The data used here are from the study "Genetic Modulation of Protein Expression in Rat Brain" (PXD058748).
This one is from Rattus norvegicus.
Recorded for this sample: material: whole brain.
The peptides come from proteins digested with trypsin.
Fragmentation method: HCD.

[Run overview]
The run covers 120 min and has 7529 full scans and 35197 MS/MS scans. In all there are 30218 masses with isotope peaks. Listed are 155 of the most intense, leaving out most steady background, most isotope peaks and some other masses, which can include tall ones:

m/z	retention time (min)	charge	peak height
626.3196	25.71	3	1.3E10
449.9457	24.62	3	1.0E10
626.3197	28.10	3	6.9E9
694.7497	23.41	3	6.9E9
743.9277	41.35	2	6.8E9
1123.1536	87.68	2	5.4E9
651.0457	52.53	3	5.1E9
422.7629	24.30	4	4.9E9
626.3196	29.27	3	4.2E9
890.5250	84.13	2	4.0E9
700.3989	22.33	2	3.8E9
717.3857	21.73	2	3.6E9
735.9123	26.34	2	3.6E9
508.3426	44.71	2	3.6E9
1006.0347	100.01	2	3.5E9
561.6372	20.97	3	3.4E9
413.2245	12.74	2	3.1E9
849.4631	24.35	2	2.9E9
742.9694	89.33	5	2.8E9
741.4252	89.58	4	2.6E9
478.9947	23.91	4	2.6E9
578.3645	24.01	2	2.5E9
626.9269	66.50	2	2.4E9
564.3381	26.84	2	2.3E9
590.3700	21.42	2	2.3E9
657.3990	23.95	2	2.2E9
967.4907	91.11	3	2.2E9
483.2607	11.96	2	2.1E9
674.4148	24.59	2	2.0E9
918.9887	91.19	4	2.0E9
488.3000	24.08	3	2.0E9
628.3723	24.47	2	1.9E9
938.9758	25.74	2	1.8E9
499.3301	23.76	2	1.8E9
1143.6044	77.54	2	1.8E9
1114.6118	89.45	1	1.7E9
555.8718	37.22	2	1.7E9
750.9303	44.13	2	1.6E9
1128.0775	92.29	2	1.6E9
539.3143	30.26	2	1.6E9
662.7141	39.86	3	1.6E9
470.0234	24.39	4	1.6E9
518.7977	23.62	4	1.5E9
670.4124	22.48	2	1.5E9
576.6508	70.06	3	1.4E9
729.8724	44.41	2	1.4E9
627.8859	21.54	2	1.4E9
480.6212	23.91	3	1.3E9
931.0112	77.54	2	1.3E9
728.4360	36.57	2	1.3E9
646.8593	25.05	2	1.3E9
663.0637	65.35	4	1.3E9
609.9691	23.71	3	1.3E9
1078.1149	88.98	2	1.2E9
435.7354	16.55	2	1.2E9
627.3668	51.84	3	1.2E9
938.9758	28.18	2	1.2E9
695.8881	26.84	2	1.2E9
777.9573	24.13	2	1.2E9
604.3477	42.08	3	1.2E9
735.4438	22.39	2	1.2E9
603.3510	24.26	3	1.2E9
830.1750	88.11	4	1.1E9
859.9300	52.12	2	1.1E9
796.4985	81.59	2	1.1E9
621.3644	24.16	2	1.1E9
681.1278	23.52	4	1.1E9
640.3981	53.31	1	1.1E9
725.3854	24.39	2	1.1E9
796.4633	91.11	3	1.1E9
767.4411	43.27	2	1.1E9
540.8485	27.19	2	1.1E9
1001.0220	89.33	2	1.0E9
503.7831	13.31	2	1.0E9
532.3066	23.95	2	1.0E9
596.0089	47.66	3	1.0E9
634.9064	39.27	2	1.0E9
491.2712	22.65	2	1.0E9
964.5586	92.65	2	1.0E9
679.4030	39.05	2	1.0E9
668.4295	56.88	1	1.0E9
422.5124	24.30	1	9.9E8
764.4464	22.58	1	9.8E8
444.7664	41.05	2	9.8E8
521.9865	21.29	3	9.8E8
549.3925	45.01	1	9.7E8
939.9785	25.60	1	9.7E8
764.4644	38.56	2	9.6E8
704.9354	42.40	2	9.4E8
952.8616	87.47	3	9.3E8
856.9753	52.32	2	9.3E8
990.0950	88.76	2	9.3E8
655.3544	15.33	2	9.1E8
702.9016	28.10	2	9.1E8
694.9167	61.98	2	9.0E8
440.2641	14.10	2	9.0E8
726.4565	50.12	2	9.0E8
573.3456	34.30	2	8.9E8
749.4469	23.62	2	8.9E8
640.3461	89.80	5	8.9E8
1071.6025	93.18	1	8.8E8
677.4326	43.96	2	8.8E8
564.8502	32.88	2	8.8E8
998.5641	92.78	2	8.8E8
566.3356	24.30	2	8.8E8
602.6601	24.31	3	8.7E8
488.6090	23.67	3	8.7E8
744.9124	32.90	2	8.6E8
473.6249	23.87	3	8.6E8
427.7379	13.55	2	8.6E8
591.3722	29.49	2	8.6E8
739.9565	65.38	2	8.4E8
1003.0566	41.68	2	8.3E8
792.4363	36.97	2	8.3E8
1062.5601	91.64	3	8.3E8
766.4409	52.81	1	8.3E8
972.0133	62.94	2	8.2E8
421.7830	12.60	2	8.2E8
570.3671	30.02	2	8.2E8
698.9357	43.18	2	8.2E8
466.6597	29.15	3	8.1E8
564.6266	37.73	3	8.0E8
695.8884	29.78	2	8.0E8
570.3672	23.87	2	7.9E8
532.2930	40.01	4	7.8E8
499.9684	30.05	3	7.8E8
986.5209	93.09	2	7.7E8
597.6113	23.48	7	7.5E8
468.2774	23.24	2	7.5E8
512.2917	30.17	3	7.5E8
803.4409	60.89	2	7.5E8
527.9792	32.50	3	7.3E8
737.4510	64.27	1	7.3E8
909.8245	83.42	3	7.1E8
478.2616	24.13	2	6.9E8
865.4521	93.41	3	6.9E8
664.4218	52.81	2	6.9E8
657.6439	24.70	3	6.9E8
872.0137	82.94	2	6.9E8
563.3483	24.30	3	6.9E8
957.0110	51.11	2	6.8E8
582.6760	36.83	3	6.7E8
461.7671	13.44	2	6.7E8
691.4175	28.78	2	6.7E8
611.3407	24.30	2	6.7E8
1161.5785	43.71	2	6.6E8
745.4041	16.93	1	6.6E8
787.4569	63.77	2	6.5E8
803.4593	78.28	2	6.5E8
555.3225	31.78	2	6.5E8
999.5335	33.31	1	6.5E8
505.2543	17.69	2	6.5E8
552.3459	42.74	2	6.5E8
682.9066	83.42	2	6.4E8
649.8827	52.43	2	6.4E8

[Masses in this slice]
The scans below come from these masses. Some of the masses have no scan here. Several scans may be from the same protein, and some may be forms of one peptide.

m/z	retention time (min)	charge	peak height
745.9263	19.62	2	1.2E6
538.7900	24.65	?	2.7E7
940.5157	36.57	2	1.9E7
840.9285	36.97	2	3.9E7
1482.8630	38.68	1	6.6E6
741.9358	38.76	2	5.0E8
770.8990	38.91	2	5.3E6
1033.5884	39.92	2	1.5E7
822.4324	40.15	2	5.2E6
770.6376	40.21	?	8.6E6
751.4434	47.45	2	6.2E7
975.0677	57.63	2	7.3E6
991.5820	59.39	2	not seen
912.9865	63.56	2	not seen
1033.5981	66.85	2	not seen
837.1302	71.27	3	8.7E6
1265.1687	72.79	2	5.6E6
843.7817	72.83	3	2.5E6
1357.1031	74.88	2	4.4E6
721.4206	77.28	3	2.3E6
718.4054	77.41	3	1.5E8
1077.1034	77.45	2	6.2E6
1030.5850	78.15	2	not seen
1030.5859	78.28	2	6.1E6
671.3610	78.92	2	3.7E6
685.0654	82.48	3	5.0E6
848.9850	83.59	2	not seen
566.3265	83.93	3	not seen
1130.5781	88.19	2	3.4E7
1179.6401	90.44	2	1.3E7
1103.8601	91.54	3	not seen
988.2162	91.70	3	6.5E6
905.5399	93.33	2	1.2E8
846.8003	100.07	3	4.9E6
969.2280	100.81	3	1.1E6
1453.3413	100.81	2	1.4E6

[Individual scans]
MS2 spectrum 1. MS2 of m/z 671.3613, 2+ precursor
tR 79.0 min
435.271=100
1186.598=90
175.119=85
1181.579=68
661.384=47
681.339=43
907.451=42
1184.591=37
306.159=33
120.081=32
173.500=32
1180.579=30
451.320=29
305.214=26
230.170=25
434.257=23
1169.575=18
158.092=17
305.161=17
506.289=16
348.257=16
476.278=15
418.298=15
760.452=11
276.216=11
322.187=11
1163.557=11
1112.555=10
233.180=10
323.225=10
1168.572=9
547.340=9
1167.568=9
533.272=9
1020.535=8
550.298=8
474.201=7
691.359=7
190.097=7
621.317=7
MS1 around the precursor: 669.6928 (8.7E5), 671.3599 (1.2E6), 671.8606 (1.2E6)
Peak annotations:
ion	m/z
Imm-F	120.081
y1-NH3	158.092
y1	175.119
cleaved tag	305.214
y2	306.159
b1	418.298
b3	661.384
y5	681.339
b4	760.452
Rank 1: [TMTpro]-LQDVFEMR (confident, 99%)
Protein: Bromodomain containing 4 (Brd4, D3ZGX8)

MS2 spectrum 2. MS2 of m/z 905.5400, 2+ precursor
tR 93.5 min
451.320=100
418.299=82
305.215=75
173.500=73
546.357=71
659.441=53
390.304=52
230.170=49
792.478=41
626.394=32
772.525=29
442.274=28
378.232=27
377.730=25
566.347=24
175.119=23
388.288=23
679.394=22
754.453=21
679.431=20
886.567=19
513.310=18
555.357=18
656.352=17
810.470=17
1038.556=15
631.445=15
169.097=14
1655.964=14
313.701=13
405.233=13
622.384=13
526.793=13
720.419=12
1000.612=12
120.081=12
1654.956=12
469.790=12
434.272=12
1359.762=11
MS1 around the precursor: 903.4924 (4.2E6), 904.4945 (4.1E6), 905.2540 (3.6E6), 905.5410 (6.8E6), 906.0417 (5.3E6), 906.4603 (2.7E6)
Peak annotations:
ion	m/z
cleaved tag	305.215
a1	390.304
b1	418.299
y1	451.320
b2	546.357
y2	566.347
a3	631.445
b3	659.441
y3	679.431
b4	772.525
y4	810.470
b5	886.567
b6	1000.612
y6	1038.556
b9	1359.762
Rank 1: [TMTpro]-IQLINNMLDK[TMTpro] (confident, 99%)
Protein: Phosphoglycerate kinase 1 (Pgk1, P16617)

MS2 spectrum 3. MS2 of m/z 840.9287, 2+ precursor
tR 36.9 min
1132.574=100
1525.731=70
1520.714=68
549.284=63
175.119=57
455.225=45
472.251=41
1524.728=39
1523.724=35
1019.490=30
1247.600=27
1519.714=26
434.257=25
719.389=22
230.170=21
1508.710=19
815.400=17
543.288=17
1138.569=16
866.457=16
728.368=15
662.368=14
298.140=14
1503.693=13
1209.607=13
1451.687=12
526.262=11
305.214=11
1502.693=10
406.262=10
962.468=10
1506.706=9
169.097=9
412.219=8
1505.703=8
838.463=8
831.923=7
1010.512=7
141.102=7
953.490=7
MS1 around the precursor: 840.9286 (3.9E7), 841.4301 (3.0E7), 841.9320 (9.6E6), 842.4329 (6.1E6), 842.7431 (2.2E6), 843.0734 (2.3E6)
Peak annotations:
ion	m/z
int. AP-CO	141.102
int. AP	169.097
y1	175.119
int. PAE	298.140
cleaved tag	305.214
a1	406.262
b1	434.257
y4-NH3	455.225
y4	472.251
y5-NH3	526.262
y5	543.288
b2	549.284
b3	662.368
b4	719.389
y7	728.368
y8	815.400
precursor-H2O++	831.923
a5	838.463
b5	866.457
b6	953.490
y9	962.468
b7	1010.512
y10	1019.490
y11	1132.574
b8	1138.569
b9	1209.607
y12	1247.600
Rank 1: [TMTpro]-EDLGFSGQAPAER (confident, 99%)
Protein: Prosaposin receptor GPR37 (Gpr37, Q9QYC6)

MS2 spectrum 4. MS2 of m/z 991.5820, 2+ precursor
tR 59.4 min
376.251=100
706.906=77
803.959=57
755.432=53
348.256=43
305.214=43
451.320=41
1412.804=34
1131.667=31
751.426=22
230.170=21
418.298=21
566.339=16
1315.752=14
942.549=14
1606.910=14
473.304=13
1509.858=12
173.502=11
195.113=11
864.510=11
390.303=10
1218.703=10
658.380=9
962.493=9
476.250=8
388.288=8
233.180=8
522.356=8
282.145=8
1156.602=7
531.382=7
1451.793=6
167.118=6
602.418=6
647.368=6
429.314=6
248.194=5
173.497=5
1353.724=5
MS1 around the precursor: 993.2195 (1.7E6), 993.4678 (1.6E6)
Peak annotations:
ion	m/z
int. PP-CO	167.118
int. PP	195.113
int. PPS	282.145
cleaved tag	305.214
a1	348.256
b1	376.251
y1	451.320
b2	473.304
int. PPPPS	476.250
y10++	658.380
y11++	706.906
y4	751.426
y12++	755.432
y13++	803.959
y5	864.510
y8	1131.667
y9	1218.703
y10	1315.752
y11	1412.804
y12	1509.858
y13	1606.910
Rank 1: [TMTpro]-APPPPSPGLLGQDK[TMTpro] (confident, 99%)
Protein: Protein cordon-bleu (Cobl, D3ZUI5)

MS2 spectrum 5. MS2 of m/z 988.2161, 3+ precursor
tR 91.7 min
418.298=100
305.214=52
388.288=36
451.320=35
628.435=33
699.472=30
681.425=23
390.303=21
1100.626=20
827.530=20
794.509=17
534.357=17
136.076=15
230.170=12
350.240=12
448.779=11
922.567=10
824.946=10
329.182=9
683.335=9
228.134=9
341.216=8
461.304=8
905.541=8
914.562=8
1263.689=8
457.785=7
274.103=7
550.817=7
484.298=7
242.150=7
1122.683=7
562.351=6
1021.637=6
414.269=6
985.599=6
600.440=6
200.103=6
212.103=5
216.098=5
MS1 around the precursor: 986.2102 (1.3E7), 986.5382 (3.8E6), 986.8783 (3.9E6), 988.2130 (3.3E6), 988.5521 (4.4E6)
Peak annotations:
ion	m/z
Imm-Y	136.076
int. AQ	200.103
int. QS	216.098
int. NL	228.134
int. LQ	242.150
int. SAD	274.103
cleaved tag	305.214
int. TNL	329.182
int. VQL	341.216
a1	390.303
b1	418.298
y1	451.320
y2-CH4SO	534.357
a3	600.440
b3	628.435
y3-CH4SO	681.425
b4	699.472
y4-CH4SO	794.509
b5	827.530
b6	914.562
y5-CH4SO	922.567
b7	985.599
y6-CH4SO	1021.637
b8	1100.626
y7-CH4SO	1122.683
b9	1263.689
Rank 1: [TMTpro]-LPLAQSADYGTNLQTVQLFM[Oxidation]K[TMTpro] (probable, 90%)
Protein: Spectrin beta chain (LOC314251, A6HCB4)

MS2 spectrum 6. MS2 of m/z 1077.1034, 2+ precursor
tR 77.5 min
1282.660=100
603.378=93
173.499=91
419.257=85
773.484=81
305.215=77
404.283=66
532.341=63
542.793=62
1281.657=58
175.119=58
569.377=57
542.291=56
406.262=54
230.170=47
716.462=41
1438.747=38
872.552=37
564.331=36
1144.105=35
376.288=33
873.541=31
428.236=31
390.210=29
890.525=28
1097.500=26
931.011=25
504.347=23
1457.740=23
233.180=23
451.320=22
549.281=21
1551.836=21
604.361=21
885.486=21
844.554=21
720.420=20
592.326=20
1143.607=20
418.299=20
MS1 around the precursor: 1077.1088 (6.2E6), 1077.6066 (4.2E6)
Peak annotations:
ion	m/z
y1	175.119
cleaved tag	305.215
b1	419.257
a2	504.347
b2	532.341
y5	569.377
b3	603.378
b4	716.462
b5	773.484
a6	844.554
b6	872.552
y11	1281.657
Rank 1: [TMTpro]-NLALGVPYHGEEPLALR (confident, 99%)
Protein: Spectrin beta chain (LOC314251, A6HCB4)

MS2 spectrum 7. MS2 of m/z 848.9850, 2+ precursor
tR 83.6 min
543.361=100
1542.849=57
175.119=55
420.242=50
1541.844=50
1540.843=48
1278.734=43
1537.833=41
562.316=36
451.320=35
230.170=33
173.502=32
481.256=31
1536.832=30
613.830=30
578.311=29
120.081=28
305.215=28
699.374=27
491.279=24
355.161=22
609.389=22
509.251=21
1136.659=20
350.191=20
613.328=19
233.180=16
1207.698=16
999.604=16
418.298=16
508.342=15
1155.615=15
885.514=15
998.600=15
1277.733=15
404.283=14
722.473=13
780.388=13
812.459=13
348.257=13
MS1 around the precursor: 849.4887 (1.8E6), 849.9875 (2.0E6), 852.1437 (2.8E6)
Peak annotations:
ion	m/z
y1	175.119
cleaved tag	305.215
b1	420.242
b2	491.279
y5	543.361
b3	562.316
b9++	613.328
b4	699.374
b5	812.459
y8	885.514
y9	998.600
y9 iso1	999.604
y12	1277.733
Rank 1: [TMTpro]-DAAHLLNDALAIR (confident, 99%)
Protein: Kinesin light chain (Klc2, A0A8I5Y868)

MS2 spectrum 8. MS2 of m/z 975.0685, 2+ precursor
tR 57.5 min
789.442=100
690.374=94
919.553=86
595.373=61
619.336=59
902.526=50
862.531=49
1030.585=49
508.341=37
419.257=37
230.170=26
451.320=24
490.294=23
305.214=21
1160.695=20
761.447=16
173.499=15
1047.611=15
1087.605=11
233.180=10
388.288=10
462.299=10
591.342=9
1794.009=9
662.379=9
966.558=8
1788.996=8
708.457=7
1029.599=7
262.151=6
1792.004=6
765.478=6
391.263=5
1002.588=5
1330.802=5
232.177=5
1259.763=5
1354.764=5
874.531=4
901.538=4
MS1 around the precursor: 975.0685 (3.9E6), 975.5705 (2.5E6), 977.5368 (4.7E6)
Peak annotations:
ion	m/z
cleaved tag	305.214
a1	391.263
b1	419.257
y1	451.320
a2	462.299
b2	490.294
y2	508.341
a3	591.342
y3	595.373
b3	619.336
a4	662.379
b4	690.374
y4	708.457
a5	761.447
y5	765.478
b5	789.442
y6	862.531
a6	874.531
y7-H2O	901.538
b6	902.526
y7	919.553
precursor-NH3++	966.558
a7	1002.588
y8-H2O	1029.599
b7	1030.585
y8	1047.611
b8	1087.605
y9	1160.695
y10	1259.763
y11	1330.802
b11	1354.764
Rank 1: [TMTpro]-NAEAVLQGPGISGK[TMTpro] (confident, 99%)
Protein: Protein flightless-1 homolog (Flii, Q5RKI5)

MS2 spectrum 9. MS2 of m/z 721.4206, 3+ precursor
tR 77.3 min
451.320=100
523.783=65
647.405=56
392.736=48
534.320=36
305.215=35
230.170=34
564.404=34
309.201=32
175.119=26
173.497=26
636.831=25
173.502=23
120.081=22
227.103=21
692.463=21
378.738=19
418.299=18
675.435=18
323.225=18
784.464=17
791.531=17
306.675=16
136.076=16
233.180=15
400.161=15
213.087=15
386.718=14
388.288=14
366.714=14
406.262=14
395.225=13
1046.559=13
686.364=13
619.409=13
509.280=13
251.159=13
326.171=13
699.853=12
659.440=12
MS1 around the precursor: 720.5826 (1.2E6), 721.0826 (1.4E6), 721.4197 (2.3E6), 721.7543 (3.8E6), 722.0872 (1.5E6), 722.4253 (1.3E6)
Peak annotations:
ion	m/z
Imm-F	120.081
int. DP	213.087
int. PE	227.103
cleaved tag	305.215
int. PEV	326.171
b4++	392.736
int. HFD	400.161
b1	406.262
y1	451.320
b6++	523.783
b2	534.320
y2	564.404
a3	619.409
b8++	636.831
b3	647.405
y3-NH3	675.435
b9++	686.364
y3	692.463
b4	784.464
y4	791.531
b6	1046.559
Rank 1: [TMTpro]-TQIHFDPEVVQIK[TMTpro] (confident, 99%)
Protein: MAP3K12 binding inhibitory protein 1 (Mbip, F1LRS1)

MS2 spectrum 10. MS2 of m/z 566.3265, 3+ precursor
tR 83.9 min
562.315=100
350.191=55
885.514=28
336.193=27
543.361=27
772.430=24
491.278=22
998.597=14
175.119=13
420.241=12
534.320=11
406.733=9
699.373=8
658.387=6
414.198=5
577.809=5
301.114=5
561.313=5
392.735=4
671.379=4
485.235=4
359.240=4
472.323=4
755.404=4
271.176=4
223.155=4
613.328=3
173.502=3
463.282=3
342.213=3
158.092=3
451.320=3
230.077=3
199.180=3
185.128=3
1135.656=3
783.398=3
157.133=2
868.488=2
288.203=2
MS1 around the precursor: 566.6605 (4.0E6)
Same neutral mass as scan 7, in a different charge state and at about the same time. Shared peaks include scan 7's b2, b3, b4, b9++, y1, y5, y8 and y9.
Peak annotations:
ion	m/z
int. AL-CO	157.133
y1-NH3	158.092
y1	175.119
int. AL	185.128
int. ND	230.077
y2-NH3	271.176
y2	288.203
int. NDA	301.114
y3-NH3	342.213
b4++	350.191
y3	359.240
b5++	406.733
int. LNDA	414.198
b1	420.241
y4	472.323
b2	491.278
a3	534.320
y5	543.361
b3	562.315
b8++	577.809
b9++	613.328
y6	658.387
a4	671.379
b4	699.373
y7-NH3	755.404
y7	772.430
y8-NH3	868.488
y8	885.514
y9	998.597
y10	1135.656
Rank 1: [TMTpro]-DAAHLLNDALAIR (confident, 99%)
Protein: Kinesin light chain (Klc2, A0A8I5Y868)

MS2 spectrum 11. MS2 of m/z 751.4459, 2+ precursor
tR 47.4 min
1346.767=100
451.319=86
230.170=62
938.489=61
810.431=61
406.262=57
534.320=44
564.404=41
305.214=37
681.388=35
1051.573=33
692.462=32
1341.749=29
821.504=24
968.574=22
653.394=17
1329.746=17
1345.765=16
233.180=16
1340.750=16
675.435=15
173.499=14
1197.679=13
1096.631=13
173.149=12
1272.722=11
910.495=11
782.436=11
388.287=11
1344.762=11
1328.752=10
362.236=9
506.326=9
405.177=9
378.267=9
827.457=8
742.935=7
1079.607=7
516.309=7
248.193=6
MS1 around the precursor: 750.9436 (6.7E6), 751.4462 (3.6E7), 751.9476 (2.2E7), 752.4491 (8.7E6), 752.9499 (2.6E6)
Peak annotations:
ion	m/z
cleaved tag	305.214
a1	378.267
int. QFE	405.177
b1	406.262
y1	451.319
a2	506.326
b2-H2O	516.309
b2	534.320
y2	564.404
a3	653.394
y3-NH3	675.435
b3	681.388
y3	692.462
precursor-NH3++	742.935
a4	782.436
b4	810.431
y4	821.504
a5	910.495
b5	938.489
y5	968.574
b6	1051.573
y6-NH3	1079.607
y6	1096.631
Rank 1: [TMTpro]-TQFEQLK[TMTpro] (confident, 99%)
Protein: Plectin (Plec, P30427)

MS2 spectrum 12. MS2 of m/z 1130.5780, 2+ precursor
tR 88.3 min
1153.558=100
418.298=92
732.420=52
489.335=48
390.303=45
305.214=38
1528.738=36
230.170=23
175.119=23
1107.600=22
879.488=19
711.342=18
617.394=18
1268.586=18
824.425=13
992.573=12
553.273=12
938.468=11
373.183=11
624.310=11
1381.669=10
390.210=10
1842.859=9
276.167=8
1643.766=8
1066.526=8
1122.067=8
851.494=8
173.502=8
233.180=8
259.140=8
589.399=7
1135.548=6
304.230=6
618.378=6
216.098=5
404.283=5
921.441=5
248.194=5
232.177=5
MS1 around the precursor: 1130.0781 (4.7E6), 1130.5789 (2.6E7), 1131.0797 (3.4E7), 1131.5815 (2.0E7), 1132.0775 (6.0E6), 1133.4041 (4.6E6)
Peak annotations:
ion	m/z
y1	175.119
int. SQ	216.098
y2-NH3	259.140
y2	276.167
cleaved tag	305.214
y3-NH3	373.183
y3	390.210
a1	390.303
b1	418.298
b2	489.335
y4	553.273
a3	589.399
b3	617.394
y5	624.310
y6	711.342
b4	732.420
y7	824.425
a5	851.494
b5	879.488
y8-NH3	921.441
y8	938.468
b6	992.573
y9	1066.526
b7	1107.600
precursor-NH3++	1122.067
y10-H2O	1135.548
y10	1153.558
y11	1268.586
y12	1381.669
y13	1528.738
y14	1643.766
y16	1842.859
Rank 1: [TMTpro]-LAQDFLDSQNLSAYNTR (confident, 99%)
Protein: Dipeptidyl peptidase 3 (Dpp3, O55096)

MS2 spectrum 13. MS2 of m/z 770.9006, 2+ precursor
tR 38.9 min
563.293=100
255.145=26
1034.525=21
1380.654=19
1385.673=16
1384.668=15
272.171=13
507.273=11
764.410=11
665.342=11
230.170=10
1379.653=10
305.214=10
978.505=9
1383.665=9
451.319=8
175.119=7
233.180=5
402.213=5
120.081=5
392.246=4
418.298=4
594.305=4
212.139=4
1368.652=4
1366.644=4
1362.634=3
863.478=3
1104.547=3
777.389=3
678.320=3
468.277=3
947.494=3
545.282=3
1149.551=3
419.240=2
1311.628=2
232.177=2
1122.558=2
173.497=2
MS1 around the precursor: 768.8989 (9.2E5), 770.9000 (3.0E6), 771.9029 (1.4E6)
Peak annotations:
ion	m/z
Imm-F	120.081
y1	175.119
y2-NH3	255.145
y2	272.171
cleaved tag	305.214
b1	392.246
y3-NH3	402.213
y3	419.240
b2	507.273
y5-H2O	545.282
y5	563.293
b3	594.305
b4	665.342
y6	678.320
b5	764.410
y7	777.389
b6	863.478
y9	947.494
b7	978.505
y10	1034.525
b9-H2O	1104.547
b9	1122.558
y11	1149.551
Rank 1: [TMTpro]-SDSAVVDGSFPR (confident, 99%)
Protein: NHL repeat containing 2 (Nhlrc2, A0ABK0M4I3)

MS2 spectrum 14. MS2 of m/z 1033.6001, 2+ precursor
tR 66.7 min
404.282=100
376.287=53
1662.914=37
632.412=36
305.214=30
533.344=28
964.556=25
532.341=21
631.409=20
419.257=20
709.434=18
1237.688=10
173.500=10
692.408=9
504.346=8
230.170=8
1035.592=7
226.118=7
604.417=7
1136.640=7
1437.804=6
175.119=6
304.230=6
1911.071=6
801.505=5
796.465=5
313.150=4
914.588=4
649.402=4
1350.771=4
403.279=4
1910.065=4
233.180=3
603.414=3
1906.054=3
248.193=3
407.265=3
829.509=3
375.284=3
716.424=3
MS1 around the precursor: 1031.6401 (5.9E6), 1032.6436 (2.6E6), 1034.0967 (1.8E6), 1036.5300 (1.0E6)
Peak annotations:
ion	m/z
y1	175.119
int. PQ	226.118
cleaved tag	305.214
int. PQS	313.150
a1	376.287
b1	404.282
int. PPVL	407.265
y6-NH3	692.408
y6	709.434
b4	716.424
y7	796.465
b5	829.509
y9	964.556
y10	1035.592
y11	1136.640
y12	1237.688
y13	1350.771
y14	1437.804
y16	1662.914
Rank 1: [TMTpro]-VPQSLTTAPASPPVLQR (confident, 99%)
Protein: Apical junction component 1 homolog (Ajm1, D3ZTF0)

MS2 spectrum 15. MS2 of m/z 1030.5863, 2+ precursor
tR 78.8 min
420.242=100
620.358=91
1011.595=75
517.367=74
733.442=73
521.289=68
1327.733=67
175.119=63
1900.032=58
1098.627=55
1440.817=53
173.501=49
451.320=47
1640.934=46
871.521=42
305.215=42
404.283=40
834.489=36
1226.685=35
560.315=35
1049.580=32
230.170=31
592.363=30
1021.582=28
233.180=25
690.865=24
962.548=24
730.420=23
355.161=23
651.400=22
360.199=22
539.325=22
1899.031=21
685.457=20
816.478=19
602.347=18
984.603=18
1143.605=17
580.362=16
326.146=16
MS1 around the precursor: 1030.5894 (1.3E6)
Peak annotations:
ion	m/z
y1	175.119
cleaved tag	305.215
y3	360.199
b1	420.242
b2	521.289
y5	560.315
a3	592.363
b3-H2O	602.347
b3	620.358
y7	730.420
b4	733.442
b5-H2O	816.478
b5	834.489
b6	962.548
y10	1011.595
precursor-H2O++	1021.582
b7	1049.580
y11	1098.627
y12	1226.685
y13	1327.733
y14	1440.817
y16	1640.934
Rank 1: [TMTpro]-DTVLTQSPALAVSLGQR (confident, 99%)
Protein: Ig-like domain-containing protein (A0ABK0M2P2)

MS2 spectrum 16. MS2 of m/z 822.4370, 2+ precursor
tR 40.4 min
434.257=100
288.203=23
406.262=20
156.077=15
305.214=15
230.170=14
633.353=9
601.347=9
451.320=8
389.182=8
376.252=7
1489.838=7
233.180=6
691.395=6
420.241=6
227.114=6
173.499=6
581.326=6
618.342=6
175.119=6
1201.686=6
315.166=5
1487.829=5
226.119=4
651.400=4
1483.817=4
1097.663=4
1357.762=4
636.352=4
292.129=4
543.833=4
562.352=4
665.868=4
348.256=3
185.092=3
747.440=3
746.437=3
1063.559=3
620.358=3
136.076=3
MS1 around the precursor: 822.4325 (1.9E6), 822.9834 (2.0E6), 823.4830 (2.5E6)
Peak annotations:
ion	m/z
cleaved tag	305.214
a1	406.262
b1	434.257
y1	451.320
y2-H2O	562.352
b2	581.326
y3	651.400
y7	1063.559
Rank 1: [TMTpro]-EFPEADAEK[TMTpro] (probable, 90%)
Protein: Histone-lysine N-methyltransferase 2D (Kmt2d, A0A0G2JVD6)

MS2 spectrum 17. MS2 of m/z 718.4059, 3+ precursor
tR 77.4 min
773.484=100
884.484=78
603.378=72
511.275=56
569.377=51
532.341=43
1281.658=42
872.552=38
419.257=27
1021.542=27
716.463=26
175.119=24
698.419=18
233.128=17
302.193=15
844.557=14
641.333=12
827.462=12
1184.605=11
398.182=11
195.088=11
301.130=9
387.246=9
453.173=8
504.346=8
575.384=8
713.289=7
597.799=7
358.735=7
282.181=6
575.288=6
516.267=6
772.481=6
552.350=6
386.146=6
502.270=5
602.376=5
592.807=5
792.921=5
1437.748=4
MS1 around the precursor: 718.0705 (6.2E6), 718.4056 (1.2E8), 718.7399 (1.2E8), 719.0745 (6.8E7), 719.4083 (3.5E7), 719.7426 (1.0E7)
The same neutral mass as scan 6, at another charge and at about the same time. Shared peaks include that scan's b2, b3, b4, b5, b6, y1, y5 and y11.
Peak annotations:
ion	m/z
y1	175.119
int. HG	195.088
int. PLA	282.181
int. YH	301.130
int. PYH	398.182
b1	419.257
int. HGEE	453.173
y9-H2O++	502.270
a2	504.346
y9++	511.275
b2	532.341
y5-NH3	552.350
y5	569.377
a3	575.384
y10++	592.807
b3	603.378
y11++	641.333
y6	698.419
int. PYHGEE	713.289
b4	716.463
b5	773.484
b12++	792.921
y7	827.462
a6	844.557
b6	872.552
y8	884.484
y9	1021.542
y10	1184.605
y11	1281.658
y13	1437.748
Rank 1: [TMTpro]-NLALGVPYHGEEPLALR (confident, 99%)
Protein: Spectrin beta chain (LOC314251, A6HCB4)

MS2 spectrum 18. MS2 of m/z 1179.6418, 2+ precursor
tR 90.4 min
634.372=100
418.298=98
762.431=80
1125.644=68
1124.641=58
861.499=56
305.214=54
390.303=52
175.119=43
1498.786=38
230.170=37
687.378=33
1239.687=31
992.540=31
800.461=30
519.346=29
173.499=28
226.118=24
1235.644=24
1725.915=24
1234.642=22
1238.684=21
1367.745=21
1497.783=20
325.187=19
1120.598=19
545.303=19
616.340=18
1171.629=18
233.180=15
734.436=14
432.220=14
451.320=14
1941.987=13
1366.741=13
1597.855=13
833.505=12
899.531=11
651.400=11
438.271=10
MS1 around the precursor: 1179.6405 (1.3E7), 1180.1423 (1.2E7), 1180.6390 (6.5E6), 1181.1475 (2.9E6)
Peak annotations:
ion	m/z
y1	175.119
int. PQ	226.118
cleaved tag	305.214
int. PQV	325.187
a1	390.303
b1	418.298
y3	432.220
int. PQVL	438.271
b2	519.346
y4	545.303
y5	616.340
b3	634.372
y6	687.378
a4	734.436
b4	762.431
y7	800.461
a5	833.505
b5	861.499
y8	899.531
b6	992.540
b7	1120.598
y10	1124.641
y10 iso1	1125.644
b8	1234.642
b8 iso1	1235.644
y11	1238.684
y11 iso1	1239.687
y12	1366.741
y12 iso1	1367.745
y13	1497.783
b13-NH3	1725.915
Rank 1: [TMTpro]-LTDQVMQNPQVLAALQER (confident, 99%)
Protein: Nucleosome assembly protein 1-like 4 (Nap1l4, Q5U2Z3)

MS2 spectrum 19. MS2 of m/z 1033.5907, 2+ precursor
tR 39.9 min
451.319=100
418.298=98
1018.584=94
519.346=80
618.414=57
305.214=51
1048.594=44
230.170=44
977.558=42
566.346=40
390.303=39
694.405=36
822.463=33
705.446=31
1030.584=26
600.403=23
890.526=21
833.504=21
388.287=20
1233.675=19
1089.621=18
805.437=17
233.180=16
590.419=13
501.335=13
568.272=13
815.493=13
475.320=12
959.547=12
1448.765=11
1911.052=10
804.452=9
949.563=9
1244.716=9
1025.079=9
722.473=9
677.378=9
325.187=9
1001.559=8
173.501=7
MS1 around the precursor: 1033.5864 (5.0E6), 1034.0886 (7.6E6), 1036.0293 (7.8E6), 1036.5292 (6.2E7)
Peak annotations:
ion	m/z
cleaved tag	305.214
int. PVQ	325.187
a1	390.303
b1	418.298
y1	451.319
b2-H2O	501.335
b2	519.346
y2	566.346
int. PVQQD	568.272
a3	590.419
b3-H2O	600.403
b3	618.414
y3-NH3	677.378
y3	694.405
b4	705.446
y4-H2O	804.452
y4-NH3	805.437
b5-H2O	815.493
y4	822.463
b5	833.504
b6	890.526
a7	949.563
b7-H2O	959.547
b7	977.558
y6-NH3	1001.559
y6	1018.584
precursor-NH3++	1025.079
b8-H2O	1030.584
b8	1048.594
y7	1089.621
y9	1233.675
b10	1244.716
y11	1448.765
Rank 1: [TMTpro]-LTVSQGSAPVQQDK[TMTpro] (confident, 99%)
Protein: Kinesin-like protein KIF21A (Kif21a, D3ZCG2)

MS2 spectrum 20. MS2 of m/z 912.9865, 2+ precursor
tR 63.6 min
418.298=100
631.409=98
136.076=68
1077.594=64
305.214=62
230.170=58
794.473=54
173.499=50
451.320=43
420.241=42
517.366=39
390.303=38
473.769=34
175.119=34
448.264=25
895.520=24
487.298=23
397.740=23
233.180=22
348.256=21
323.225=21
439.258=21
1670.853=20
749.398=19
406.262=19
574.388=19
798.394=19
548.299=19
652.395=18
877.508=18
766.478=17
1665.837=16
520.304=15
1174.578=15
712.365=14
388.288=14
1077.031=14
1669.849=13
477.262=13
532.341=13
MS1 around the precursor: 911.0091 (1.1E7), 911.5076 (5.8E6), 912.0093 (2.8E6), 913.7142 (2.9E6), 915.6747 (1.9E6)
Peak annotations:
ion	m/z
Imm-Y	136.076
cleaved tag	305.214
b1	420.241
y1	451.320
b2	477.262
a3	520.304
b3	548.299
y3	652.395
b5	798.394
Rank 1: [TMTpro]-DGAYSLFDNSK[TMTpro] (confident, 99%)
Protein: Mediator of RNA polymerase II transcription subunit 14 (Med14, D4A020)

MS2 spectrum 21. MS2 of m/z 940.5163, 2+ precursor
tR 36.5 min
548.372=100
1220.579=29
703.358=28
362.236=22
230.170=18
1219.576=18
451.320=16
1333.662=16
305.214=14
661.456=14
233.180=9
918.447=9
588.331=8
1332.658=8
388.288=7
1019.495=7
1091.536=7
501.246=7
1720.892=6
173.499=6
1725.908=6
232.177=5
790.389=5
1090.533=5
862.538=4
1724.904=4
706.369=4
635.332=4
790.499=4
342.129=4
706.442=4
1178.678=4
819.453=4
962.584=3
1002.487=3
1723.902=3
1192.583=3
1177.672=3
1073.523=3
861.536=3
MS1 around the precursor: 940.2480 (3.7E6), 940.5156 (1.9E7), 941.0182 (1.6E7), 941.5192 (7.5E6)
Peak annotations:
ion	m/z
cleaved tag	305.214
int. PED	342.129
b1	362.236
y1	451.320
y2	548.372
b3	588.331
y3	661.456
b4	703.358
b5	790.389
y4	790.499
y5	861.536
b6	918.447
y6	962.584
b7	1019.495
b8	1090.533
y8	1177.672
y8 iso1	1178.678
b9	1219.576
b10	1332.658
Rank 1: [TMTpro]-GPEDSQTAELPK[TMTpro] (confident, 99%)
Protein: Zinc transporter ZIP12 (Slc39a12, A0ABK0LAK9)

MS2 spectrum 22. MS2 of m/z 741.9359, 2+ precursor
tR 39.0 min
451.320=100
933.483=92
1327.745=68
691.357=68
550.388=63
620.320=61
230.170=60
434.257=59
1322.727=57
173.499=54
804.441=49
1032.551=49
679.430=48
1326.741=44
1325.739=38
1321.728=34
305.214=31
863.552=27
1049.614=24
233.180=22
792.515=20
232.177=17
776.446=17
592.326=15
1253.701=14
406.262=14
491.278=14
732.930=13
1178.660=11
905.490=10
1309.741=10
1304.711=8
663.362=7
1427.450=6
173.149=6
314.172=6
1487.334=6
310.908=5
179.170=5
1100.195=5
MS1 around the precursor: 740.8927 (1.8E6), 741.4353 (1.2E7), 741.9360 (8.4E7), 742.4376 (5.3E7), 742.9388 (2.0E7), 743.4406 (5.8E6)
Peak annotations:
ion	m/z
cleaved tag	305.214
int. EAL	314.172
a1	406.262
b1	434.257
y1	451.320
b2	491.278
y2	550.388
a3	592.326
b3	620.320
a4	663.362
y3	679.430
b4	691.357
precursor-H2O++	732.930
a5	776.446
y4	792.515
b5	804.441
y5	863.552
a6	905.490
b6	933.483
b7	1032.551
y7	1049.614
Rank 1: [TMTpro]-EGEALEVK[TMTpro] (confident, 99%)
Protein: Mitochondrial import receptor subunit TOM70 (Tomm70, Q75Q39)

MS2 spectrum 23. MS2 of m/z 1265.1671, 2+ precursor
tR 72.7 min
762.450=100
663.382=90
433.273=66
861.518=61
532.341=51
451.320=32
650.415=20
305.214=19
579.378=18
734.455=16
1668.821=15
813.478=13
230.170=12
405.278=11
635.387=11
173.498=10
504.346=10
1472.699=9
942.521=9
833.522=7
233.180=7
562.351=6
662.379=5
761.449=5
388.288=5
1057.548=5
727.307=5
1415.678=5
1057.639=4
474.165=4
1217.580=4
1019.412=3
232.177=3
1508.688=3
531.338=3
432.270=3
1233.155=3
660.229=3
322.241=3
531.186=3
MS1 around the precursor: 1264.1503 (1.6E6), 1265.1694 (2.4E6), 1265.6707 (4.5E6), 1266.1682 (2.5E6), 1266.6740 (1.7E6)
Peak annotations:
ion	m/z
cleaved tag	305.214
a1	405.278
b1	433.273
y1	451.320
int. PTC[Carbamidomethyl]D	474.165
a2	504.346
b2	532.341
y2-NH3	562.351
y2	579.378
a3	635.387
y3	650.415
b3	663.382
a4	734.455
b4	762.450
y4	813.478
a5	833.522
b5	861.518
y5	942.521
y6	1057.548
b7	1057.639
y7	1217.580
y9	1415.678
y10	1472.699
y12	1668.821
Rank 1: [TMTpro]-QVMVVPVGPTC[Carbamidomethyl]DEYAQK[TMTpro] (confident, 99%)
Protein: Threonine--tRNA ligase 1, cytoplasmic (Tars1, Q5XHY5)

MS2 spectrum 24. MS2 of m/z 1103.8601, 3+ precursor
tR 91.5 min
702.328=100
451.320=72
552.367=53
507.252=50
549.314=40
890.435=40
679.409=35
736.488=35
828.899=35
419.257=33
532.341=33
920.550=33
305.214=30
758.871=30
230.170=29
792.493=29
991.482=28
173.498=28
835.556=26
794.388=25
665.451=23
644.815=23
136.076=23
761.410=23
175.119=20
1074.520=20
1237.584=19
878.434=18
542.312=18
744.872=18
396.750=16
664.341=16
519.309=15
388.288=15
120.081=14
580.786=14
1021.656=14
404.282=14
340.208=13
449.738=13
Peak annotations:
ion	m/z
Imm-F	120.081
Imm-Y	136.076
y1	175.119
cleaved tag	305.214
b1	419.257
b2	532.341
y4	549.314
y5	664.341
b3	679.409
b4	792.493
y7	890.435
b5	920.550
y8	991.482
y9-CH4SO	1074.520
y10-CH4SO	1237.584
Rank 1: [TMTpro]-NIFLQYASTEVDGEHYM[Oxidation]TPEDFVQR (probable, 90%)
Protein: Electrogenic aspartate/glutamate antiporter SLC25A12, mitochondrial (Slc25a12, F1LX07)

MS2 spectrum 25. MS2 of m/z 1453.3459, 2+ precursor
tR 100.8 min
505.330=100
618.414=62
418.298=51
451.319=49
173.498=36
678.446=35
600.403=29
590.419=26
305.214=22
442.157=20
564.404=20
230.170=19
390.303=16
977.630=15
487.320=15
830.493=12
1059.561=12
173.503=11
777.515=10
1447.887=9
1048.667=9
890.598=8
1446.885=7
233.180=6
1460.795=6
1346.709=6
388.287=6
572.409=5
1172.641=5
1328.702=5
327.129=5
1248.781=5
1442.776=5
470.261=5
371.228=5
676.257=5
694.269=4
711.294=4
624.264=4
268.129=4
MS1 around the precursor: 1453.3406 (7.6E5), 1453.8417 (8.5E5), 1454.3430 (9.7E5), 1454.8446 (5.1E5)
Peak annotations:
ion	m/z
cleaved tag	305.214
int. PDN	327.129
int. ASLV	371.228
a1	390.303
b1	418.298
int. PDND	442.157
y1	451.319
int. PTSIA	470.261
b2-H2O	487.320
b2	505.330
y2	564.404
a3	590.419
b3-H2O	600.403
b3	618.414
y3	678.446
y4	777.515
b5	830.493
y5	890.598
y6	977.630
y7	1048.667
b7	1059.561
b8	1172.641
y9	1248.781
b10-H2O	1328.702
b10	1346.709
b11-NH3	1442.776
y11	1446.885
y11 iso1	1447.887
Rank 1: [TMTpro]-LSIPDNDLSSLPTSIASLVNLK[TMTpro] (confident, 99%)
Protein: Leucine-rich repeat-containing protein 7 (Lrrc7, P70587)

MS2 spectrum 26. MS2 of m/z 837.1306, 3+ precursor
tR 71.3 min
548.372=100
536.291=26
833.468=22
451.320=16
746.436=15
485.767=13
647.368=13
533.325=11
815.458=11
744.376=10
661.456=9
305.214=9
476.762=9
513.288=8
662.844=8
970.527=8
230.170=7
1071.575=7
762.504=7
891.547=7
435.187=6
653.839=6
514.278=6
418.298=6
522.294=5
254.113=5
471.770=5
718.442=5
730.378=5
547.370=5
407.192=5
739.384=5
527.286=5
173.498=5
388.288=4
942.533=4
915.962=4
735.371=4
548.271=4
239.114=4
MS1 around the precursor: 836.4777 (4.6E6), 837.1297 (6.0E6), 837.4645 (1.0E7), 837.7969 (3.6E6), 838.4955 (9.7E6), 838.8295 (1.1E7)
Peak annotations:
ion	m/z
int. HT	239.114
cleaved tag	305.214
b1	418.298
int. PSSY	435.187
y1	451.320
b6-H2O++	476.762
b6++	485.767
b7-H2O++	527.286
b2	533.325
b7++	536.291
int. PSSYI	548.271
y2	548.372
b3	647.368
y3	661.456
b10-H2O++	662.844
a4	718.442
b11-H2O++	744.376
b4	746.436
y4	762.504
b5-H2O	815.458
b5	833.468
y5	891.547
b14-H2O++	915.962
a6	942.533
b6	970.527
b7	1071.575
Rank 1: [TMTpro]-LDNVSHTPSSYIETLPK[TMTpro] (confident, 99%)
Protein: Nucleosome assembly protein 1-like 4 (Nap1l4, Q5U2Z3)

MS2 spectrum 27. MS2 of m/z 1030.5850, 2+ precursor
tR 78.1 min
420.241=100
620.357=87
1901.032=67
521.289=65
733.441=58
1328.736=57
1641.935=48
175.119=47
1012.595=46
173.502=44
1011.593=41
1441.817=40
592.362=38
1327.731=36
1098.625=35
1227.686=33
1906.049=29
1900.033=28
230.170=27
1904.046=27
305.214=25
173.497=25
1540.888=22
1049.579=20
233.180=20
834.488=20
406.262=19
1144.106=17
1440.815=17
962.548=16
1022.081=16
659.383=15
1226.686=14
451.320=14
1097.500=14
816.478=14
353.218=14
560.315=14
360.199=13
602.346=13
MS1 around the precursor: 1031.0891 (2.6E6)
Same precursor as scan 15. Recurring here: scan 15's y1, y3, y5, y10, y11, y12, y13 and y14.
Peak annotations:
ion	m/z
y1	175.119
cleaved tag	305.214
int. PALA	353.218
y3	360.199
b1	420.241
b2	521.289
y5	560.315
a3	592.362
b3-H2O	602.346
b3	620.357
y6	659.383
b4	733.441
b5-H2O	816.478
b5	834.488
b6	962.548
y10	1011.593
y10 iso1	1012.595
precursor-NH3++	1022.081
b7	1049.579
y11	1098.625
y12	1226.686
y13	1327.731
y13 iso1	1328.736
y14	1440.815
Rank 1: [TMTpro]-DTVLTQSPALAVSLGQR (confident, 99%)
Protein: Ig-like domain-containing protein (A0ABK0M2P2)

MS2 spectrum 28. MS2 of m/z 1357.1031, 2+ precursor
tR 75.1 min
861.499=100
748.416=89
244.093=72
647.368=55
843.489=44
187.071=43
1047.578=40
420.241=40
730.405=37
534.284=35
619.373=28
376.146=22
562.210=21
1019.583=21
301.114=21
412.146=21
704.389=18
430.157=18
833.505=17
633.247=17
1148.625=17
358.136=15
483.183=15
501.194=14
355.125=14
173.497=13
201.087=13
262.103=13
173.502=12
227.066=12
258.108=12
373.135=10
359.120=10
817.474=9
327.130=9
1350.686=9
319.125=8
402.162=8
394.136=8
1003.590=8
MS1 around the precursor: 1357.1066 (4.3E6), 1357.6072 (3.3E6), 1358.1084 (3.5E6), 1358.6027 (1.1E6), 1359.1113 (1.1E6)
Peak annotations:
ion	m/z
int. GE	187.071
int. EA	201.087
y2-H2O	244.093
int. EAG	258.108
y2	262.103
y3-H2O	301.114
y3	319.125
y4-H2O	358.136
y4-NH3	359.120
int. GDEA	373.135
y4	376.146
int. DTQG	402.162
b1	420.241
int. QGDE	430.157
b2	534.284
y6	562.210
a3	619.373
y7	633.247
b3	647.368
b4-H2O	730.405
b4	748.416
a5	833.505
b5-H2O	843.489
b5	861.499
a6	1019.583
b6	1047.578
b7	1148.625
b9	1350.686
Rank 1: [TMTpro]-DNLTLWTSDTQGDEAEAGEGGEN (confident, 99%)
Protein: 14-3-3 protein zeta/delta (Ywhaz, P63102)

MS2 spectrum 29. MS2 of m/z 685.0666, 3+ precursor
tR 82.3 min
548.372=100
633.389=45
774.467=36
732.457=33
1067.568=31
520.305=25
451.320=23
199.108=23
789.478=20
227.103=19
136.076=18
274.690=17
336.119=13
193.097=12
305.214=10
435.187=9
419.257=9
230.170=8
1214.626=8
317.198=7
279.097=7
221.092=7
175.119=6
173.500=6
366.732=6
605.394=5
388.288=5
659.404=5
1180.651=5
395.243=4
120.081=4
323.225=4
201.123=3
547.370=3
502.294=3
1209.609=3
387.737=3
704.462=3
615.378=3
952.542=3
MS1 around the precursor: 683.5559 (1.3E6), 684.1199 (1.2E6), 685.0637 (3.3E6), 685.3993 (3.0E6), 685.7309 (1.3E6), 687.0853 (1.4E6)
Peak annotations:
ion	m/z
Imm-Y	136.076
int. GY-CO	193.097
int. PE-CO	199.108
int. GY	221.092
int. PE	227.103
y2++	274.690
int. YD	279.097
cleaved tag	305.214
int. GYD	336.119
y4++	387.737
b1	419.257
int. VGYD	435.187
y1	451.320
b2-H2O	502.294
b2	520.305
y2	548.372
a3	605.394
b3-H2O	615.378
b3	633.389
y3-H2O	659.404
a4	704.462
b4	732.457
y4	774.467
b5	789.478
b6	952.542
b7	1067.568
b8	1180.651
Rank 1: [TMTpro]-NTLVGYDLVPEPK[TMTpro] (confident, 99%)
Protein: Cytochrome c oxidase subunit 5A, mitochondrial (Cox5a, P11240)

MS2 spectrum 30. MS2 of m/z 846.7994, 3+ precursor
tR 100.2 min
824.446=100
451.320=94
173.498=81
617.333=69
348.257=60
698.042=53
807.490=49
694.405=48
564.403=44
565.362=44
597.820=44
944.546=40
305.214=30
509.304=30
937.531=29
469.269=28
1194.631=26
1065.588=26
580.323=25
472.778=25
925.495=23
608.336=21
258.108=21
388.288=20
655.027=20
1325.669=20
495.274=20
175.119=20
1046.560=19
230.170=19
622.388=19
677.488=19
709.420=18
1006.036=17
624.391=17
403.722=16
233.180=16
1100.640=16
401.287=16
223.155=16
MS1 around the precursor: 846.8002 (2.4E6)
Peak annotations:
ion	m/z
int. QE	258.108
cleaved tag	305.214
y1	451.320
y5++	472.778
b2	509.304
y2	565.362
b3	622.388
y3	694.405
b4	709.420
y4	807.490
b5	824.446
b6	937.531
y5	944.546
b7	1065.588
y7	1100.640
b8	1194.631
b9	1325.669
Rank 1: [TMTpro]-GFLSDLQEMLGVHLENK[TMTpro] (confident, 99%)
Protein: NIF3-like protein 1 (Nif3l1, Q4V7D6)

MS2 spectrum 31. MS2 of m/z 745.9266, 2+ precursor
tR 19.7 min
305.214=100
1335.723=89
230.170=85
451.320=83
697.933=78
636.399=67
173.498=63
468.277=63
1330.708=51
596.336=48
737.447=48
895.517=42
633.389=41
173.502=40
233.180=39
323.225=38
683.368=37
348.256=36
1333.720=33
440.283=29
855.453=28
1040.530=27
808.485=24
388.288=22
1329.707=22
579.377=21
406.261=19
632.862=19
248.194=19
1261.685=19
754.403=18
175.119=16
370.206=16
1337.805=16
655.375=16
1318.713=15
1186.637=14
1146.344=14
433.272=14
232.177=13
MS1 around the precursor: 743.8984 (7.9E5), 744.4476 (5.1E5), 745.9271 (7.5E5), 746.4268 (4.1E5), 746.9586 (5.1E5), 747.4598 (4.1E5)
Peak annotations:
ion	m/z
cleaved tag	305.214
a1	440.283
y1	451.320
b1	468.277
y2	579.377
b2	596.336
y3	636.399
a3	655.375
b3	683.368
y4	737.447
b4	754.403
y5	808.485
b5	855.453
y6	895.517
b7	1040.530
Rank 1: [TMTpro]-YQSATGQK[TMTpro] (confident, 99%)
Protein: Tetratricopeptide repeat protein 5 (Ttc5, Q5BK48)

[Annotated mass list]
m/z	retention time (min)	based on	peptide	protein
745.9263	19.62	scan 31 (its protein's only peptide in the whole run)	[TMTpro]-YQSATGQK[TMTpro]	Ttc5 (rests on one peptide)
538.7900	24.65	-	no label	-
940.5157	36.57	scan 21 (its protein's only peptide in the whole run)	[TMTpro]-GPEDSQTAELPK[TMTpro]	Slc39a12 (rests on one peptide)
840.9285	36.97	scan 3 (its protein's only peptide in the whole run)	[TMTpro]-EDLGFSGQAPAER	Gpr37 (rests on one peptide)
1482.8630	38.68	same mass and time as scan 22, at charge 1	[TMTpro]-EGEALEVK[TMTpro]	Tomm70
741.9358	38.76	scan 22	[TMTpro]-EGEALEVK[TMTpro]	Tomm70
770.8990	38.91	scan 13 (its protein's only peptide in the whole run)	[TMTpro]-SDSAVVDGSFPR	Nhlrc2 (rests on one peptide)
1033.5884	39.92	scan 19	[TMTpro]-LTVSQGSAPVQQDK[TMTpro]	Kif21a
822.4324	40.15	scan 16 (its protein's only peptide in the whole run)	[TMTpro]-EFPEADAEK[TMTpro]	Kmt2d (rests on one peptide)
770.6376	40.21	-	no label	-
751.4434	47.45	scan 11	[TMTpro]-TQFEQLK[TMTpro]	Plec
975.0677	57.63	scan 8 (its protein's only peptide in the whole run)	[TMTpro]-NAEAVLQGPGISGK[TMTpro]	Flii (rests on one peptide)
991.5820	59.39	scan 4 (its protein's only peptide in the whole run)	[TMTpro]-APPPPSPGLLGQDK[TMTpro]	Cobl (rests on one peptide)
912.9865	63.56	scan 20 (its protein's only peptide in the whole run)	[TMTpro]-DGAYSLFDNSK[TMTpro]	Med14 (rests on one peptide)
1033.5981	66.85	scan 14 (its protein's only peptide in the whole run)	[TMTpro]-VPQSLTTAPASPPVLQR	Ajm1 (rests on one peptide)
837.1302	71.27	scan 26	[TMTpro]-LDNVSHTPSSYIETLPK[TMTpro]	Nap1l4
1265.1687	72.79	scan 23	[TMTpro]-QVMVVPVGPTC[Carbamidomethyl]DEYAQK[TMTpro]	Tars1
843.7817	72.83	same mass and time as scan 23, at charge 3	[TMTpro]-QVMVVPVGPTC[Carbamidomethyl]DEYAQK[TMTpro]	Tars1
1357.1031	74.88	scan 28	[TMTpro]-DNLTLWTSDTQGDEAEAGEGGEN	Ywhaz
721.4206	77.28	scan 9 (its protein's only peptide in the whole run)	[TMTpro]-TQIHFDPEVVQIK[TMTpro]	Mbip (rests on one peptide)
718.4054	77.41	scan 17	[TMTpro]-NLALGVPYHGEEPLALR	Spectrin beta chain (A6HCB4)
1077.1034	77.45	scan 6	[TMTpro]-NLALGVPYHGEEPLALR	Spectrin beta chain (A6HCB4)
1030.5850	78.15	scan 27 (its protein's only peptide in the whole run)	[TMTpro]-DTVLTQSPALAVSLGQR	Ig-like domain-containing protein (A0ABK0M2P2) (rests on one peptide)
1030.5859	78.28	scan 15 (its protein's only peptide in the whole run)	[TMTpro]-DTVLTQSPALAVSLGQR	Ig-like domain-containing protein (A0ABK0M2P2) (rests on one peptide)
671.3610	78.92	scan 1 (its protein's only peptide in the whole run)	[TMTpro]-LQDVFEMR	Brd4 (rests on one peptide)
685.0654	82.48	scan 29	[TMTpro]-NTLVGYDLVPEPK[TMTpro]	Cox5a
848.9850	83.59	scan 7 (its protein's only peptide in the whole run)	[TMTpro]-DAAHLLNDALAIR	Klc2 (rests on one peptide)
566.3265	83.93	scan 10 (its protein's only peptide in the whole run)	[TMTpro]-DAAHLLNDALAIR	Klc2 (rests on one peptide)
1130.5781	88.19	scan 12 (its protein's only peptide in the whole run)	[TMTpro]-LAQDFLDSQNLSAYNTR	Dpp3 (rests on one peptide)
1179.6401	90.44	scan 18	[TMTpro]-LTDQVMQNPQVLAALQER	Nap1l4
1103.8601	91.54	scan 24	[TMTpro]-NIFLQYASTEVDGEHYM[Oxidation]TPEDFVQR	Slc25a12
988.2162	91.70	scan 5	[TMTpro]-LPLAQSADYGTNLQTVQLFM[Oxidation]K[TMTpro]	Spectrin beta chain (A6HCB4)
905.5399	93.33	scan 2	[TMTpro]-IQLINNMLDK[TMTpro]	Pgk1
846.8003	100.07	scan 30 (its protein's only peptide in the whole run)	[TMTpro]-GFLSDLQEMLGVHLENK[TMTpro]	Nif3l1 (rests on one peptide)
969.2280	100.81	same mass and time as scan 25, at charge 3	[TMTpro]-LSIPDNDLSSLPTSIASLVNLK[TMTpro]	Lrrc7
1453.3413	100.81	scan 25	[TMTpro]-LSIPDNDLSSLPTSIASLVNLK[TMTpro]	Lrrc7

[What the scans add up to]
- Scans 5, 6 and 17: 2 peptides of Spectrin beta chain (LOC314251, A6HCB4). These scans cover residues 1508-1528 and 2242-2258 of its 2347 residues.
- Scans 18 and 26: 2 peptides of Nucleosome assembly protein 1-like 4 (Nap1l4, Q5U2Z3). These scans cover residues 27-61 of its 386 residues.